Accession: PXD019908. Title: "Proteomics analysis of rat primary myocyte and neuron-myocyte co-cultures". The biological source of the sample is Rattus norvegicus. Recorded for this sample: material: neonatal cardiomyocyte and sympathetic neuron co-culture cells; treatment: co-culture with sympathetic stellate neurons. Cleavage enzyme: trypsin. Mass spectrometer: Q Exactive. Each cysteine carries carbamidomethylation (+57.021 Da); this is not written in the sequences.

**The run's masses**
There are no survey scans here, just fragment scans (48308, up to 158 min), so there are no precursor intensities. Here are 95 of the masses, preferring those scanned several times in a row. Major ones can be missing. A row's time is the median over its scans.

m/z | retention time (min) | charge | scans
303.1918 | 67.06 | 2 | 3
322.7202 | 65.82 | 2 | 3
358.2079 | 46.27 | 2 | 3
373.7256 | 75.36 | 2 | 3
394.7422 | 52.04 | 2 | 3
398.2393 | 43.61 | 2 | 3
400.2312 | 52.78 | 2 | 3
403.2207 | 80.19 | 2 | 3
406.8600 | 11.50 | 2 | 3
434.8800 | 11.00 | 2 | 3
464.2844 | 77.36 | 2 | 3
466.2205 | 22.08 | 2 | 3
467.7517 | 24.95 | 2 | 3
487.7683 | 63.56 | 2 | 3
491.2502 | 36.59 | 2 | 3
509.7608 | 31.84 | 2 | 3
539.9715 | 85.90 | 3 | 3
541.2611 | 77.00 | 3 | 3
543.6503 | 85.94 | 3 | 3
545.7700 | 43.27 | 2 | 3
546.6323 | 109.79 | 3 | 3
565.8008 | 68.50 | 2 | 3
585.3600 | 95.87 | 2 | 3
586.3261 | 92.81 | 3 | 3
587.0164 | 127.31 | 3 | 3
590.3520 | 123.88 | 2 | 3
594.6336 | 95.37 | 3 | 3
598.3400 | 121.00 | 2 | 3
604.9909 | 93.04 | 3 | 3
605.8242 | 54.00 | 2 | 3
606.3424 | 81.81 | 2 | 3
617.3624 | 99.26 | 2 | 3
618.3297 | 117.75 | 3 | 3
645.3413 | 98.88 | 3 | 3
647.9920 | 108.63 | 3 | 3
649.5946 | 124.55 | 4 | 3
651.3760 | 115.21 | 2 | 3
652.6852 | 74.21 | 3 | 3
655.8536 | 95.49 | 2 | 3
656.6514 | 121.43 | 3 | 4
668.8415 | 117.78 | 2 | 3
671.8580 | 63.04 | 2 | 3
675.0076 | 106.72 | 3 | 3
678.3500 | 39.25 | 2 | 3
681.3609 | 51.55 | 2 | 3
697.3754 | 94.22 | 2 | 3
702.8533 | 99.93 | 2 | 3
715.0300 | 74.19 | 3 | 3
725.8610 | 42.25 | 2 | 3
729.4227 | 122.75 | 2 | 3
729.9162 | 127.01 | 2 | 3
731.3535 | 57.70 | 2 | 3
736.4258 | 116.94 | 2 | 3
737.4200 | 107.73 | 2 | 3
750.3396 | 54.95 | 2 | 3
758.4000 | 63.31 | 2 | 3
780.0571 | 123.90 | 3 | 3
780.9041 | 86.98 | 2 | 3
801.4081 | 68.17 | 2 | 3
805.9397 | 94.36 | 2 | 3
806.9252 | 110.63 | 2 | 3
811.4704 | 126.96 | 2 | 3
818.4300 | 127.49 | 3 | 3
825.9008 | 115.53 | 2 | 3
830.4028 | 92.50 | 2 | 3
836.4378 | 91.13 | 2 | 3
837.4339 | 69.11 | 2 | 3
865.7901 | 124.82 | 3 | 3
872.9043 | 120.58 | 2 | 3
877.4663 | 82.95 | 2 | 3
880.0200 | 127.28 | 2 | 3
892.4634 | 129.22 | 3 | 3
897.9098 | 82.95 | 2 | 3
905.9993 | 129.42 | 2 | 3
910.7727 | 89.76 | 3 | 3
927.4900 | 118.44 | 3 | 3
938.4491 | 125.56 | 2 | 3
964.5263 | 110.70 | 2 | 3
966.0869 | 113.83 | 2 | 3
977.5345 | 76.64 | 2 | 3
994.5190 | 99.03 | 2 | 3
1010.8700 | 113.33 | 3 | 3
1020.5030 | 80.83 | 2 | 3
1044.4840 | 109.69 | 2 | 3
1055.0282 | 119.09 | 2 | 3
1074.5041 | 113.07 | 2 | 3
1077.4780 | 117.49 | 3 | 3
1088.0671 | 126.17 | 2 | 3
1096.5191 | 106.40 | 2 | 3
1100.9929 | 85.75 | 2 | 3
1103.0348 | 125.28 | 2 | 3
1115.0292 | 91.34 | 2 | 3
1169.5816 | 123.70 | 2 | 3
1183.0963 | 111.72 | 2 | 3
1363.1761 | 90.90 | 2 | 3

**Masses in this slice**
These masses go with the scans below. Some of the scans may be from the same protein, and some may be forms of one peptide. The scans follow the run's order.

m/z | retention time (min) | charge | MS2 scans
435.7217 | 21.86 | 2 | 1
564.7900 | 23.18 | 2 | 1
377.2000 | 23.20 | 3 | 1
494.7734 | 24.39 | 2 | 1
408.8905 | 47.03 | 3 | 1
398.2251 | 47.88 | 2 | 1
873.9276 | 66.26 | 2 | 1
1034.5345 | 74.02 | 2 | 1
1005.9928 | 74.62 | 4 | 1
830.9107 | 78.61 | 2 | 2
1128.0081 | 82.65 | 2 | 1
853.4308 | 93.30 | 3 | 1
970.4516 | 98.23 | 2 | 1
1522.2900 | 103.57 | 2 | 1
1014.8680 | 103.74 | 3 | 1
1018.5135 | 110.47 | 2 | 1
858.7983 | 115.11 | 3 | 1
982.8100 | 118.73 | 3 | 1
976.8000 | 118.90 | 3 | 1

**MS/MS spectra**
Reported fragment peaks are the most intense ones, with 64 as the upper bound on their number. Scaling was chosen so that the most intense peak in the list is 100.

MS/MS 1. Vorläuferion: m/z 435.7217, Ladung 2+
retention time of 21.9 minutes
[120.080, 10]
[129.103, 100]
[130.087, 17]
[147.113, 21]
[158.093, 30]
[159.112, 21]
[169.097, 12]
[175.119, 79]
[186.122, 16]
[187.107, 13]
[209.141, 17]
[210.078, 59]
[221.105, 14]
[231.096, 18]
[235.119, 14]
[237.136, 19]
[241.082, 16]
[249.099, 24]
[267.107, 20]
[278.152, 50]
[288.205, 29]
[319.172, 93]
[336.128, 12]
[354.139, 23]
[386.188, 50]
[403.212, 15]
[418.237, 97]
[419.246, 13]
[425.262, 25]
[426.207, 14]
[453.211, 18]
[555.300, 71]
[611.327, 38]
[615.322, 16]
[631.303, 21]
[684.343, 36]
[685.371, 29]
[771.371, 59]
Ion assignments:
158.093 → y1-NH3
159.112 → a2
169.097 → b2-H2O
175.119 → y1
187.107 → b2
209.141 → internal HV-CO
237.136 → internal HV
249.099 → internal EH-H2O
267.107 → internal EH
278.152 → y5²⁺
319.172 → y3
336.128 → internal SEH-H2O
354.139 → internal SEH
386.188 → y7²⁺
418.237 → y4
453.211 → b4
555.300 → y5
684.343 → y6
771.371 → y7
Peptide matches:
1) VSEHVGSR 90%
Source protein: SWI/SNF related, matrix associated, actin dependent regulator of chromatin, subfamily c, member 2 (Smarcc2, D4A510)

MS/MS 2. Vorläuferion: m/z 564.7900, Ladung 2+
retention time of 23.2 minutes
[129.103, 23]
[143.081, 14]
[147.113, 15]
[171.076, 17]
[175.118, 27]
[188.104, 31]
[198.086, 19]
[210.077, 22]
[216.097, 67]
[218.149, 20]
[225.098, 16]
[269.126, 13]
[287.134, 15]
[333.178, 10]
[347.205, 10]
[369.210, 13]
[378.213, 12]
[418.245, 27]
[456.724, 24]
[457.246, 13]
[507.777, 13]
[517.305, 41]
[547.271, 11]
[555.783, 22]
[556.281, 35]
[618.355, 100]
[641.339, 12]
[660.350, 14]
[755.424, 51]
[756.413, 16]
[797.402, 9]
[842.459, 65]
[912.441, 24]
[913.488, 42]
Ion assignments:
175.118 → y1
188.104 → a2
198.086 → b2-H2O
216.097 → b2
225.098 → internal SH
269.126 → b3-H2O
287.134 → b3
347.205 → y3
369.210 → y7-H2O²⁺
378.213 → y7²⁺
418.245 → y4
457.246 → y9²⁺
507.777 → y10²⁺
517.305 → y5
555.783 → precursor-H2O²⁺
556.281 → precursor-NH3²⁺
618.355 → y6
755.424 → y7
842.459 → y8
913.488 → y9
Peptide matches:
1) NTASHTVATAR 99%
Source protein: Solute carrier family 12 member 7 (Slc12a7, Q5RK27)

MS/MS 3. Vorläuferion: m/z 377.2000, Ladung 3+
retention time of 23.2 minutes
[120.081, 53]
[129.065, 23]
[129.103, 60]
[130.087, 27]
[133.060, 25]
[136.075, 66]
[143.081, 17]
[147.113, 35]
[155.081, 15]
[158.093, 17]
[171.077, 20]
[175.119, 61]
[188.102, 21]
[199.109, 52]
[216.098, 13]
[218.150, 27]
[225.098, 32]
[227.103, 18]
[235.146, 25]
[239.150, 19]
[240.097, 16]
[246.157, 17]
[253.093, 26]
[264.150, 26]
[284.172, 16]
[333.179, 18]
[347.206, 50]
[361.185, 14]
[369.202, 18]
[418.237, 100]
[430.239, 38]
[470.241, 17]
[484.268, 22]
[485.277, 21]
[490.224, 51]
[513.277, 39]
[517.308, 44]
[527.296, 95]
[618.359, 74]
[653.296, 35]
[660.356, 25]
Ion assignments:
158.093 → y1-NH3
175.119 → y1
188.102 → a2
216.098 → b2
246.157 → y2
347.206 → y3
369.202 → y7-H2O²⁺
418.237 → y4
517.308 → y5
618.359 → y6
Peptide matches:
1) NTASHTVATAR as its M+1 isotope 99%
Source protein: Solute carrier family 12 member 7 (Slc12a7, Q5RK27)

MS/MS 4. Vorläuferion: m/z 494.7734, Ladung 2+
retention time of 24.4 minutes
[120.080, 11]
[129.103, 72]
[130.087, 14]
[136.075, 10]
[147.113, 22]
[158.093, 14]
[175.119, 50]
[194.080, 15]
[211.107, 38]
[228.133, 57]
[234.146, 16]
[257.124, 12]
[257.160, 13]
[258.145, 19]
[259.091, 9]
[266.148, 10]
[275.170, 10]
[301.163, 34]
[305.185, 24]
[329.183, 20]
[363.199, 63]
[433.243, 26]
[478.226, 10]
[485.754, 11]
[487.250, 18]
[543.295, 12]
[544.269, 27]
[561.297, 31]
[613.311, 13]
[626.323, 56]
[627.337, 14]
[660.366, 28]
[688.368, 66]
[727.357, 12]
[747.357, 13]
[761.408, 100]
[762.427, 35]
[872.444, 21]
Ion assignments:
129.103 → y1-H2O
130.087 → y1-NH3
147.113 → y1
211.107 → b2-NH3
228.133 → b2
234.146 → y2
257.124 → internal QQ
305.185 → y3
329.183 → b3
433.243 → y4
543.295 → y5-H2O
544.269 → y5-NH3
561.297 → y5
660.366 → y6
761.408 → y7
872.444 → y8-NH3
Peptide matches:
1) VQTVQQASK 99%
Source protein: Latexin (Lxn, Q64361)

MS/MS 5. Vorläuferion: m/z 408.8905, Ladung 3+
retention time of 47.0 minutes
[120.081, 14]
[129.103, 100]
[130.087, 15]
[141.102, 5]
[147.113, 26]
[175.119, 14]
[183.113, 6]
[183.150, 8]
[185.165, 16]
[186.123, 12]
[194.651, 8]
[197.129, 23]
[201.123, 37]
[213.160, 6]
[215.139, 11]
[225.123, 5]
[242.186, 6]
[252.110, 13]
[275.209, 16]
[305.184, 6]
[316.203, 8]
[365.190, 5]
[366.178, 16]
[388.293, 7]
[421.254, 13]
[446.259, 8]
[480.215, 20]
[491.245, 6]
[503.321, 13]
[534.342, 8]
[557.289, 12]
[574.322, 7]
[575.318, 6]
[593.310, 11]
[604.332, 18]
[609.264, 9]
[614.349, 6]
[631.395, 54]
Ion assignments:
129.103 → y1-H2O
130.087 → y1-NH3
147.113 → y1
194.651 → y3²⁺
201.123 → a2
275.209 → y2
366.178 → b3
388.293 → y3
503.321 → y4
593.310 → b5
614.349 → y5-H2O
Peptide matches:
1) DIHNLEDIKK 99%
Source protein: Laminin subunit gamma-1 (Lamc1, F1MAA7)

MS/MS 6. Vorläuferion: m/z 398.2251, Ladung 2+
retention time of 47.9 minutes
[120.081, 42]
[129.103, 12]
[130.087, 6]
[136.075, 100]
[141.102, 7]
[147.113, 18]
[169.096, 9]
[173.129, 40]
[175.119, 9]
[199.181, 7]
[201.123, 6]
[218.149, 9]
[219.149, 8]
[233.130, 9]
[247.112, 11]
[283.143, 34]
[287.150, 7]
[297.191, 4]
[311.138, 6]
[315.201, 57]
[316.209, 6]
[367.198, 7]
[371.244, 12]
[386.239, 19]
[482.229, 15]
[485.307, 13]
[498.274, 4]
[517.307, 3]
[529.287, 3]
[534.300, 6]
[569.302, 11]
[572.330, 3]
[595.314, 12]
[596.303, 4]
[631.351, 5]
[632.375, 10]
Ion assignments:
120.081 → imm. F
129.103 → y1-H2O
130.087 → y1-NH3
136.075 → imm. Y
141.102 → internal AP-CO
147.113 → y1
169.096 → internal AP
201.123 → y2-NH3
218.149 → y2
283.143 → a2
297.191 → y3-H2O
311.138 → b2
315.201 → y3
386.239 → y4
485.307 → y5
632.375 → y6
Peptide matches:
1) YFVAPAK 99%
Source protein: Laminin subunit gamma-1 (Lamc1, F1MAA7)

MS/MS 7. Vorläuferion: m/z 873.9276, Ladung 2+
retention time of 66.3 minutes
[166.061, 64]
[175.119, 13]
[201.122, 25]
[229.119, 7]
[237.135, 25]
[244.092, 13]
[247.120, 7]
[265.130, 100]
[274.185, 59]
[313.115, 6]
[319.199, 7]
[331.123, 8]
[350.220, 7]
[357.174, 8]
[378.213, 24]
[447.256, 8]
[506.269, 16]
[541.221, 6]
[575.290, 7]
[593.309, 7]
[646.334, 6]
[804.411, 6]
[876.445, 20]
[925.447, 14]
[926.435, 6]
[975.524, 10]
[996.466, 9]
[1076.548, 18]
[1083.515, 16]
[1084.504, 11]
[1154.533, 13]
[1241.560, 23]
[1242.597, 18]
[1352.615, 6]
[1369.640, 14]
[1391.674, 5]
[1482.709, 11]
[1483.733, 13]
Ion assignments:
166.061 → b1
175.119 → y1
237.135 → a2
247.120 → b2-H2O
265.130 → b2
274.185 → y2
350.220 → a3
378.213 → b3
506.269 → b4
575.290 → b5-H2O
593.309 → b5
646.334 → b6-H2O
804.411 → b8-H2O
925.447 → y9
996.466 → y10
1083.515 → y11
1154.533 → y12
1241.560 → y13
1352.615 → y14-NH3
1369.640 → y14
1482.709 → y15
Peptide matches:
1) [Formyl]-HVLQSASAGSGSFTDVR 90%
Source protein: Fibronectin (Fn1, P04937)

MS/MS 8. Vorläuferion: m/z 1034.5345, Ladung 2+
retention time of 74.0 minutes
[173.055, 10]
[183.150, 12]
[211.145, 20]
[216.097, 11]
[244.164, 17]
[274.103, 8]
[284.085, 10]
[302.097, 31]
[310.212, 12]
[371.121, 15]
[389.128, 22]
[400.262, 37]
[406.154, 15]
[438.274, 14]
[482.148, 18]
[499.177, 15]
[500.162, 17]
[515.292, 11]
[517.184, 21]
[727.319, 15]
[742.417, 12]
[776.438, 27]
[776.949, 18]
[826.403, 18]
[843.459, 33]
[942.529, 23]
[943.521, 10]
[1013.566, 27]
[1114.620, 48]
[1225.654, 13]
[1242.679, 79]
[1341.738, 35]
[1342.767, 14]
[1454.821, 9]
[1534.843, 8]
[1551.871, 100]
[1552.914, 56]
Ion assignments:
173.055 → b2
216.097 → internal SQ
244.164 → y2
274.103 → a3
284.085 → b3-H2O
302.097 → b3
310.212 → internal PLV
371.121 → b4-H2O
389.128 → b4
400.262 → y3
499.177 → b5-H2O
500.162 → b5-NH3
515.292 → y4
517.184 → b5
727.319 → b7
742.417 → y6
776.438 → y14²⁺
843.459 → y7
942.529 → y8
1013.566 → y9
1114.620 → y10
1225.654 → y11-NH3
1242.679 → y11
1341.738 → y12
1454.821 → y13
1534.843 → y14-NH3
1551.871 → y14
Peptide matches:
1) N[Deamidated]GESQPLVQTAVTNIDRPK 98%
Source protein: Fibronectin (Fn1, P04937)

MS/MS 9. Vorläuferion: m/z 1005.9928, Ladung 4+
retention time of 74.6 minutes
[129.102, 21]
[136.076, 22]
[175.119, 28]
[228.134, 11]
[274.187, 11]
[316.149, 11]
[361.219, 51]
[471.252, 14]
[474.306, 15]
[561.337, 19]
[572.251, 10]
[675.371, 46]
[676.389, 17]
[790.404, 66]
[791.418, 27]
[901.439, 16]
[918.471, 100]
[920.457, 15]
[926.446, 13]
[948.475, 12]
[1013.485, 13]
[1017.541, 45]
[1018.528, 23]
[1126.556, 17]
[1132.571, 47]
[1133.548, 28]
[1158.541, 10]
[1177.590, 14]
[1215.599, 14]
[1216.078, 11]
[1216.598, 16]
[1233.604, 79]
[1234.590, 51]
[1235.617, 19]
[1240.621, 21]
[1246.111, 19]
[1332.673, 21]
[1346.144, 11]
Ion assignments:
136.076 → imm. Y
175.119 → y1
228.134 → internal IN
274.187 → y2
316.149 → internal VTD
361.219 → y3
474.306 → y4
561.337 → y5
572.251 → internal PSQMQ
675.371 → y6
790.404 → y7
901.439 → y8-NH3
918.471 → y8
926.446 → b10
1013.485 → b11
1017.541 → y9
1126.556 → b12
1132.571 → y10
1215.599 → b23²⁺
1216.598 → y11-NH3
1233.604 → y11
1240.621 → b13
1332.673 → y12
Peptide matches:
1) GDSPASSKPVSINYQTEIDKPSQMQVTDVQDNSISVR 90%
Source protein: Fibronectin (Fn1, P04937)

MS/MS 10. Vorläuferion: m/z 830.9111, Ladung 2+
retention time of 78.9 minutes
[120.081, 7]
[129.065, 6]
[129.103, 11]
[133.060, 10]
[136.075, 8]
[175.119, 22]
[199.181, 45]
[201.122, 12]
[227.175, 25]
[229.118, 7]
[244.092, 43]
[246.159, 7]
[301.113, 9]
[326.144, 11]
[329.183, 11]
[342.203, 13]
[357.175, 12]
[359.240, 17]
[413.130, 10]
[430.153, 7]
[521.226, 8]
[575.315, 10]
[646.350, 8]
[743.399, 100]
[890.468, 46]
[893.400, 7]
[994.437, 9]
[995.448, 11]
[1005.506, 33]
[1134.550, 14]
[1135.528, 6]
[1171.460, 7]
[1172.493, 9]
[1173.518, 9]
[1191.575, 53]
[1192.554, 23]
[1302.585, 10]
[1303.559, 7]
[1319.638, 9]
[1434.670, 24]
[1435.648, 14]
Ion assignments:
120.081 → imm. F
175.119 → y1
199.181 → a2
201.122 → internal LD-CO
227.175 → b2
229.118 → internal LD
244.092 → internal DQ
246.159 → y2
301.113 → internal DQG
342.203 → b3
357.175 → internal LDQ
359.240 → y3
575.315 → y5
646.350 → y6
743.399 → y7
890.468 → y8
1005.506 → y9
1134.550 → y10
1191.575 → y11
1302.585 → b12
1319.638 → y12
1434.670 → y13
Peptide matches:
1) ILDQGEDFPASELAR 99%
Source protein: Endoplasmic reticulum resident protein 29 (Erp29, P52555)

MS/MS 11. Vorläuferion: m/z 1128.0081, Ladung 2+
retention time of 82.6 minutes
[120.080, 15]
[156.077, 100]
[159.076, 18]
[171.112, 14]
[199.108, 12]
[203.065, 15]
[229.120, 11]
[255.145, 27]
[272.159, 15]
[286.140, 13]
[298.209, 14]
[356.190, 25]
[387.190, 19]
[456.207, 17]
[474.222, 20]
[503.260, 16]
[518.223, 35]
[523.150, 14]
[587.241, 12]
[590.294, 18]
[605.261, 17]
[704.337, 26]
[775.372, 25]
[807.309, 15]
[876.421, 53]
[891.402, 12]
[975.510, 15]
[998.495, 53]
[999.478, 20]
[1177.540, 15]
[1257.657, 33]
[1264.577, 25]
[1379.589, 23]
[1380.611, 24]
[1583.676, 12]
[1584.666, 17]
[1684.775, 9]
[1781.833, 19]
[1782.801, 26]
Ion assignments:
120.080 → imm. F
156.077 → y1
159.076 → b2
171.112 → internal GL
199.108 → internal PT
203.065 → internal DS
229.120 → internal LD
255.145 → y2
272.159 → b3
286.140 → internal GLD
356.190 → y3
387.190 → b4
456.207 → b5-H2O
474.222 → b5
503.260 → y4
518.223 → internal PTGFD
590.294 → y5
704.337 → y6
775.372 → y7
876.421 → b9
891.402 → y17²⁺
1177.540 → y11
1264.577 → y12
1379.589 → b14
1583.676 → y15
1584.666 → y15 iso1
1684.775 → y16
Peptide matches:
1) TGLDSPTGFDSSDVTANSFTVH 99%
Source protein: Fibronectin (Fn1, P04937)

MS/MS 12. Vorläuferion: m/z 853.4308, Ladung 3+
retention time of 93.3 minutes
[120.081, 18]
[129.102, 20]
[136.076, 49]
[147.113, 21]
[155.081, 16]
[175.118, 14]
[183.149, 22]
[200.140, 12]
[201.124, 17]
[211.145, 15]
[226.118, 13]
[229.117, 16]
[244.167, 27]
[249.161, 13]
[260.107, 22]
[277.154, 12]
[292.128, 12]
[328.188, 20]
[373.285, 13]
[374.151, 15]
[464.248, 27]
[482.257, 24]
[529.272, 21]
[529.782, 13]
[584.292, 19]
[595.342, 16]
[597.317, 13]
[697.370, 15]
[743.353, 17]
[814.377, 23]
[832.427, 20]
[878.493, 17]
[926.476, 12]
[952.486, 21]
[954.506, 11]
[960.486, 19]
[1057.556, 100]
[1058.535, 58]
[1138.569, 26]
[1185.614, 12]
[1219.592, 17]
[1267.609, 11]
Ion assignments:
120.081 → imm. F
129.102 → y1-H2O
136.076 → imm. Y
147.113 → y1
155.081 → internal PG
183.149 → internal PI-CO
201.124 → internal IS
211.145 → internal PI
226.118 → internal GAP
244.167 → y2
249.161 → internal LY-CO
260.107 → b2
277.154 → internal LY
292.128 → internal YQ
374.151 → b3
529.272 → y12²⁺
584.292 → b5
697.370 → b6
832.427 → y9
954.506 → b9
960.486 → y11
1057.556 → y12
1185.614 → y14
Peptide matches:
1) VCNPIISGLYQGAGAPGAGGFGAQAPK 90%
Source protein: Heat shock 70 kDa protein 1B (Hspa1b, P0DMW1)

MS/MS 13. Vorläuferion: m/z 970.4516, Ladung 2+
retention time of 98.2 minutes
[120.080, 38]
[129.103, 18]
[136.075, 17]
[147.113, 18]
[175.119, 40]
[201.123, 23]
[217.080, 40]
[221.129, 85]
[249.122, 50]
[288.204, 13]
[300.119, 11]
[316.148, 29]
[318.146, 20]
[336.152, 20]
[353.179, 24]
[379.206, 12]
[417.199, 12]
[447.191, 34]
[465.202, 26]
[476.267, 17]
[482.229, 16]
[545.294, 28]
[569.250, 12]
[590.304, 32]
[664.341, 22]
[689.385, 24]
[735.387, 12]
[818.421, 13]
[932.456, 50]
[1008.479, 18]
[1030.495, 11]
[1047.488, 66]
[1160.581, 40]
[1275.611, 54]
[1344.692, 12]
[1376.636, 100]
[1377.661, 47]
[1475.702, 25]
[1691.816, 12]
Ion assignments:
120.080 → imm. F
175.119 → y1
201.123 → internal VT
217.080 → internal SE
221.129 → a2
249.122 → b2
288.204 → y2
316.148 → internal SEV
318.146 → b3-H2O
336.152 → b3
417.199 → internal SEVT
447.191 → b4-H2O
465.202 → b4
476.267 → y4
590.304 → y5
689.385 → y6
818.421 → y7
932.456 → y8
1047.488 → y9
1160.581 → y10
1275.611 → y11
1376.636 → y12
1475.702 → y13
1691.816 → y15
Peptide matches:
1) TFSEVTDLDNEVNGMLR 99%
Source protein: Laminin subunit gamma-1 (Lamc1, F1MAA7)

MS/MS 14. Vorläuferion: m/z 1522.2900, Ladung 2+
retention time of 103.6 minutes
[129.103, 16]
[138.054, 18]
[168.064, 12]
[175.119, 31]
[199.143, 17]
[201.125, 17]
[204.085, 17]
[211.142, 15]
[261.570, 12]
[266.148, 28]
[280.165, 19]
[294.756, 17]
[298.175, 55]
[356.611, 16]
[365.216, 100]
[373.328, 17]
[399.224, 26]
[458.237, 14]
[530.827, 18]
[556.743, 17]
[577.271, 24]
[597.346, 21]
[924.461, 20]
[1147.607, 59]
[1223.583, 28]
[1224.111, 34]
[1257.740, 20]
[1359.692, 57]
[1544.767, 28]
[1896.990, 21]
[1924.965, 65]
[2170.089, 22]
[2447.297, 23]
Ion assignments:
175.119 → y1
199.143 → b2
280.165 → internal VTP-H2O
298.175 → internal VTP
399.224 → internal TPLS
577.271 → y4
1147.607 → y10
1224.111 → y22²⁺
1359.692 → y12
1544.767 → y14
Peptide matches:
1) VVTPLSPPTN[Deamidated]LHLEANPDTGVLTVSWER 50%
2) VVTPLSPPTNLHLEAN[Deamidated]PDTGVLTVSWER 10%
3) anything else 40%
The doubt is over which residue is modified.
Source protein: Fibronectin (Fn1, P04937), if the peptide is right

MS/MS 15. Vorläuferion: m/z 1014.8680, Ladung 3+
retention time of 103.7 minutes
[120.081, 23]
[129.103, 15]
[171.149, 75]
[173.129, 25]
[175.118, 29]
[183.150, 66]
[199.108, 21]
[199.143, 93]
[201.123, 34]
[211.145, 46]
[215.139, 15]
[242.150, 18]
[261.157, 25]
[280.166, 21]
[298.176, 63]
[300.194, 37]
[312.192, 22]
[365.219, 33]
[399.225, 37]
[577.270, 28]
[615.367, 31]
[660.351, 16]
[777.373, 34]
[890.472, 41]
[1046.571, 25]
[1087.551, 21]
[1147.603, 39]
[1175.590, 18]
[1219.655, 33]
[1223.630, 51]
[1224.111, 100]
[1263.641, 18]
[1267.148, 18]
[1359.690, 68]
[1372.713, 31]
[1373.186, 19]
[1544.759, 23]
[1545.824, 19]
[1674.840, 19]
Ion assignments:
171.149 → a2
175.118 → y1
199.143 → b2
280.166 → internal VTP-H2O
298.176 → internal VTP
300.194 → b3
312.192 → internal TPL
399.225 → internal TPLS
577.270 → y4
890.472 → y7
1046.571 → y9
1147.603 → y10
1223.630 → y22²⁺
1267.148 → y23²⁺
1359.690 → y12
1544.759 → y14
Peptide matches:
1) VVTPLSPPTNLHLEANPDTGVLTVSWER 90%
Source protein: Fibronectin (Fn1, P04937)

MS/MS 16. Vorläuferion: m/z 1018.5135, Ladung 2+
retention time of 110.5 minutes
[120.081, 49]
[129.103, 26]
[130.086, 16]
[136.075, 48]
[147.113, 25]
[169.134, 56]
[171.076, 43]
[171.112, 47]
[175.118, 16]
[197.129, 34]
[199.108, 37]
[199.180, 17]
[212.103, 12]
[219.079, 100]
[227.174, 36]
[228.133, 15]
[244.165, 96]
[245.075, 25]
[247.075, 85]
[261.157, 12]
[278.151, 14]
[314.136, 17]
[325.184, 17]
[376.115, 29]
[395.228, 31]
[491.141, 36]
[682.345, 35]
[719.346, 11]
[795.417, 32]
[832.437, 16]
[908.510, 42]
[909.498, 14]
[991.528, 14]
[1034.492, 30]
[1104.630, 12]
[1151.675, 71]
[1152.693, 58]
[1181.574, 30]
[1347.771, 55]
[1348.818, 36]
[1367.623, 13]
Ion assignments:
129.103 → y1-H2O
130.086 → y1-NH3
147.113 → y1
219.079 → a2
244.165 → y2
247.075 → b2
325.184 → internal PNI
376.115 → b3
395.228 → internal PTPV
491.141 → b4
1151.675 → y10
1347.771 → y12
Peptide matches:
1) DMEDPTPVPNIEEVLLPK 90%
Source protein: a variant or close relative of SWI/SNF related, matrix associated, actin dependent regulator of chromatin, subfamily c, member 2 (Smarcc2, D4A510)

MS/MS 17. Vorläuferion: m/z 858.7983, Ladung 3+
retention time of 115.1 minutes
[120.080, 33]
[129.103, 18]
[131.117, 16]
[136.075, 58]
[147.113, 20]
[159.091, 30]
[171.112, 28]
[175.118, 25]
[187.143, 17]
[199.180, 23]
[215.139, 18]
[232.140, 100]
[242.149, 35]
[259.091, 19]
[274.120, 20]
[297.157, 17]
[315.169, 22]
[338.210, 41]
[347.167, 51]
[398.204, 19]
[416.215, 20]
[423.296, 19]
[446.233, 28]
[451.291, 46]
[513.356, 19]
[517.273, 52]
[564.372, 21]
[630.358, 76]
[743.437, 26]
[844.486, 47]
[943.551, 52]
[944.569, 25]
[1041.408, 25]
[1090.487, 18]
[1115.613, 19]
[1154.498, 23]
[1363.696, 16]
Ion assignments:
136.075 → imm. Y
171.112 → internal AV
175.118 → y1
187.143 → internal IT-CO
215.139 → internal IT
232.140 → y2
297.157 → b3-H2O
315.169 → b3
347.167 → y3
398.204 → b4-H2O
416.215 → b4
446.233 → y4
517.273 → y5
630.358 → b6
743.437 → y7
844.486 → y8
943.551 → y9
Peptide matches:
1) NSITLTNLNPGTEYIVTIIAVN[Deamidated]GR 90%
Source protein: Fibronectin (Fn1, P04937)

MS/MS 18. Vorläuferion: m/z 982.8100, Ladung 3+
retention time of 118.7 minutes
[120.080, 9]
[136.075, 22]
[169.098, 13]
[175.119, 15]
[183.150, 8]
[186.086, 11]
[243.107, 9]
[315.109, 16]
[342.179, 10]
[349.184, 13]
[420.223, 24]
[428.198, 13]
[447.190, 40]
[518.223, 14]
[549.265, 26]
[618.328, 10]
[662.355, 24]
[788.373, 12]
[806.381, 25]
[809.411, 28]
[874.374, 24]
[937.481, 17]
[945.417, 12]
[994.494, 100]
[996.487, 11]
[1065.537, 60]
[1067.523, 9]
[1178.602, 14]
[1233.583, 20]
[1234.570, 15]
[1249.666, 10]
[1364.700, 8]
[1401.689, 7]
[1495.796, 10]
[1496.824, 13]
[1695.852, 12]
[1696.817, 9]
Ion assignments:
120.080 → imm. F
136.075 → imm. Y
169.098 → internal PA
175.119 → y1
186.086 → b2
243.107 → b3
342.179 → b4
349.184 → y3
420.223 → y4
428.198 → internal GCLP
447.190 → internal PAYD
518.223 → internal PAYDA
549.265 → y5
618.328 → b6
662.355 → y6
788.373 → b8-H2O
806.381 → b8
809.411 → y7
937.481 → y8
994.494 → y9
1065.537 → y10
1178.602 → y11
1249.666 → y12
1364.700 → y13
1695.852 → y16
Peptide matches:
1) GQGVYLGMP[Oxidation]GCLPAYDALAGQFIEASSR as its M+2 isotope 80%
2) GQGVYLGMPGCLP[Oxidation]AYDALAGQFIEASSR as its M+2 isotope 20%
The doubt is over which residue is modified.
Source protein: Endoplasmic reticulum resident protein 29 (Erp29, P52555)

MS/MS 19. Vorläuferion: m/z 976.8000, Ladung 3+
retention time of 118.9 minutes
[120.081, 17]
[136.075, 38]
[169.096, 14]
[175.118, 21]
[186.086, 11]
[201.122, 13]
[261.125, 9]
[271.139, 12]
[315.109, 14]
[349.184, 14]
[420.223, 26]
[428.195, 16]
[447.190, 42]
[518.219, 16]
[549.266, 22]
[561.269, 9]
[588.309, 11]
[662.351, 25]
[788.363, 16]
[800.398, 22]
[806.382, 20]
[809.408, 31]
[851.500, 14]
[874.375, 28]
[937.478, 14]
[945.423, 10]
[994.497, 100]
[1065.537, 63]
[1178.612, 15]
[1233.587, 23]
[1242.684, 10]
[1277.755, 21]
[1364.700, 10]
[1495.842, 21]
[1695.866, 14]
Ion assignments:
120.081 → imm. F
136.075 → imm. Y
169.096 → internal PA
175.118 → y1
186.086 → b2
349.184 → y3
420.223 → y4
428.195 → internal PGCL
447.190 → internal PAYD
549.266 → y5
662.351 → y6
788.363 → b8-H2O
806.382 → b8
809.408 → y7
937.478 → y8
994.497 → y9
1065.537 → y10
1178.612 → y11
1233.587 → b12
1364.700 → y13
1695.866 → y16
Peptide matches:
1) GQGVYLGMPGCLPAYDALAGQFIEASSR 99%
Source protein: Endoplasmic reticulum resident protein 29 (Erp29, P52555)

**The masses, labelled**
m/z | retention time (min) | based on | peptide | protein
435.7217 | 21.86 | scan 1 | VSEHVGSR | Smarcc2
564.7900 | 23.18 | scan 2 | NTASHTVATAR | Slc12a7
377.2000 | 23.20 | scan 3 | NTASHTVATAR as its M+1 isotope | Slc12a7
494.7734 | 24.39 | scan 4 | VQTVQQASK | Lxn
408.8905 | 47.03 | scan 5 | DIHNLEDIKK | Lamc1
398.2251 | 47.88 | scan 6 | YFVAPAK | Lamc1
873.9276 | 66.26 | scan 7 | [Formyl]-HVLQSASAGSGSFTDVR | Fn1
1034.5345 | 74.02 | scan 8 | N[Deamidated]GESQPLVQTAVTNIDRPK | Fn1
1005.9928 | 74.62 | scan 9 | GDSPASSKPVSINYQTEIDKPSQMQVTDVQDNSISVR | Fn1
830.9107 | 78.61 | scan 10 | ILDQGEDFPASELAR | Erp29
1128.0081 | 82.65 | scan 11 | TGLDSPTGFDSSDVTANSFTVH | Fn1
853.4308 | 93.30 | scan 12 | VCNPIISGLYQGAGAPGAGGFGAQAPK | Hspa1b
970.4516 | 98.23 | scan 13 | TFSEVTDLDNEVNGMLR | Lamc1
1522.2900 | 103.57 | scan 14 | VVTPLSPPTN[Deamidated]LHLEANPDTGVLTVSWER (only a guess) | Fn1, if the peptide is right
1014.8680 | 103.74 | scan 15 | VVTPLSPPTNLHLEANPDTGVLTVSWER | Fn1
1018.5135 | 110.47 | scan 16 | DMEDPTPVPNIEEVLLPK | a variant or close relative of Smarcc2
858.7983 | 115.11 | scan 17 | NSITLTNLNPGTEYIVTIIAVN[Deamidated]GR | Fn1
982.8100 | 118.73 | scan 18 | GQGVYLGMP[Oxidation]GCLPAYDALAGQFIEASSR as its M+2 isotope (site uncertain) | Erp29
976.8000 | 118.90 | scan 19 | GQGVYLGMPGCLPAYDALAGQFIEASSR | Erp29

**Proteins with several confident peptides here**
- Scans 1 and 16: 2 peptides of SWI/SNF related, matrix associated, actin dependent regulator of chromatin, subfamily c, member 2 (Smarcc2, D4A510) or of its close relatives.
- Scans 5, 6 and 13: 3 peptides of Laminin subunit gamma-1 (Lamc1, F1MAA7). These scans cover residues 556-562, 1448-1464 and 1583-1592 of its 1607 residues.
- Scans 7, 8, 9, 11, 15 and 17: 6 peptides of Fibronectin (Fn1, P04937). These scans cover residues 274-290, 1169-1196, 1446-1467, 1501-1524, 1615-1651 and 1708-1726 of its 2477 residues. Scan 14 may belong here too.
- Scans 10, 18 and 19: 2 peptides of Endoplasmic reticulum resident protein 29 (Erp29, P52555). These scans cover residues 147-174 and 209-223 of its 260 residues.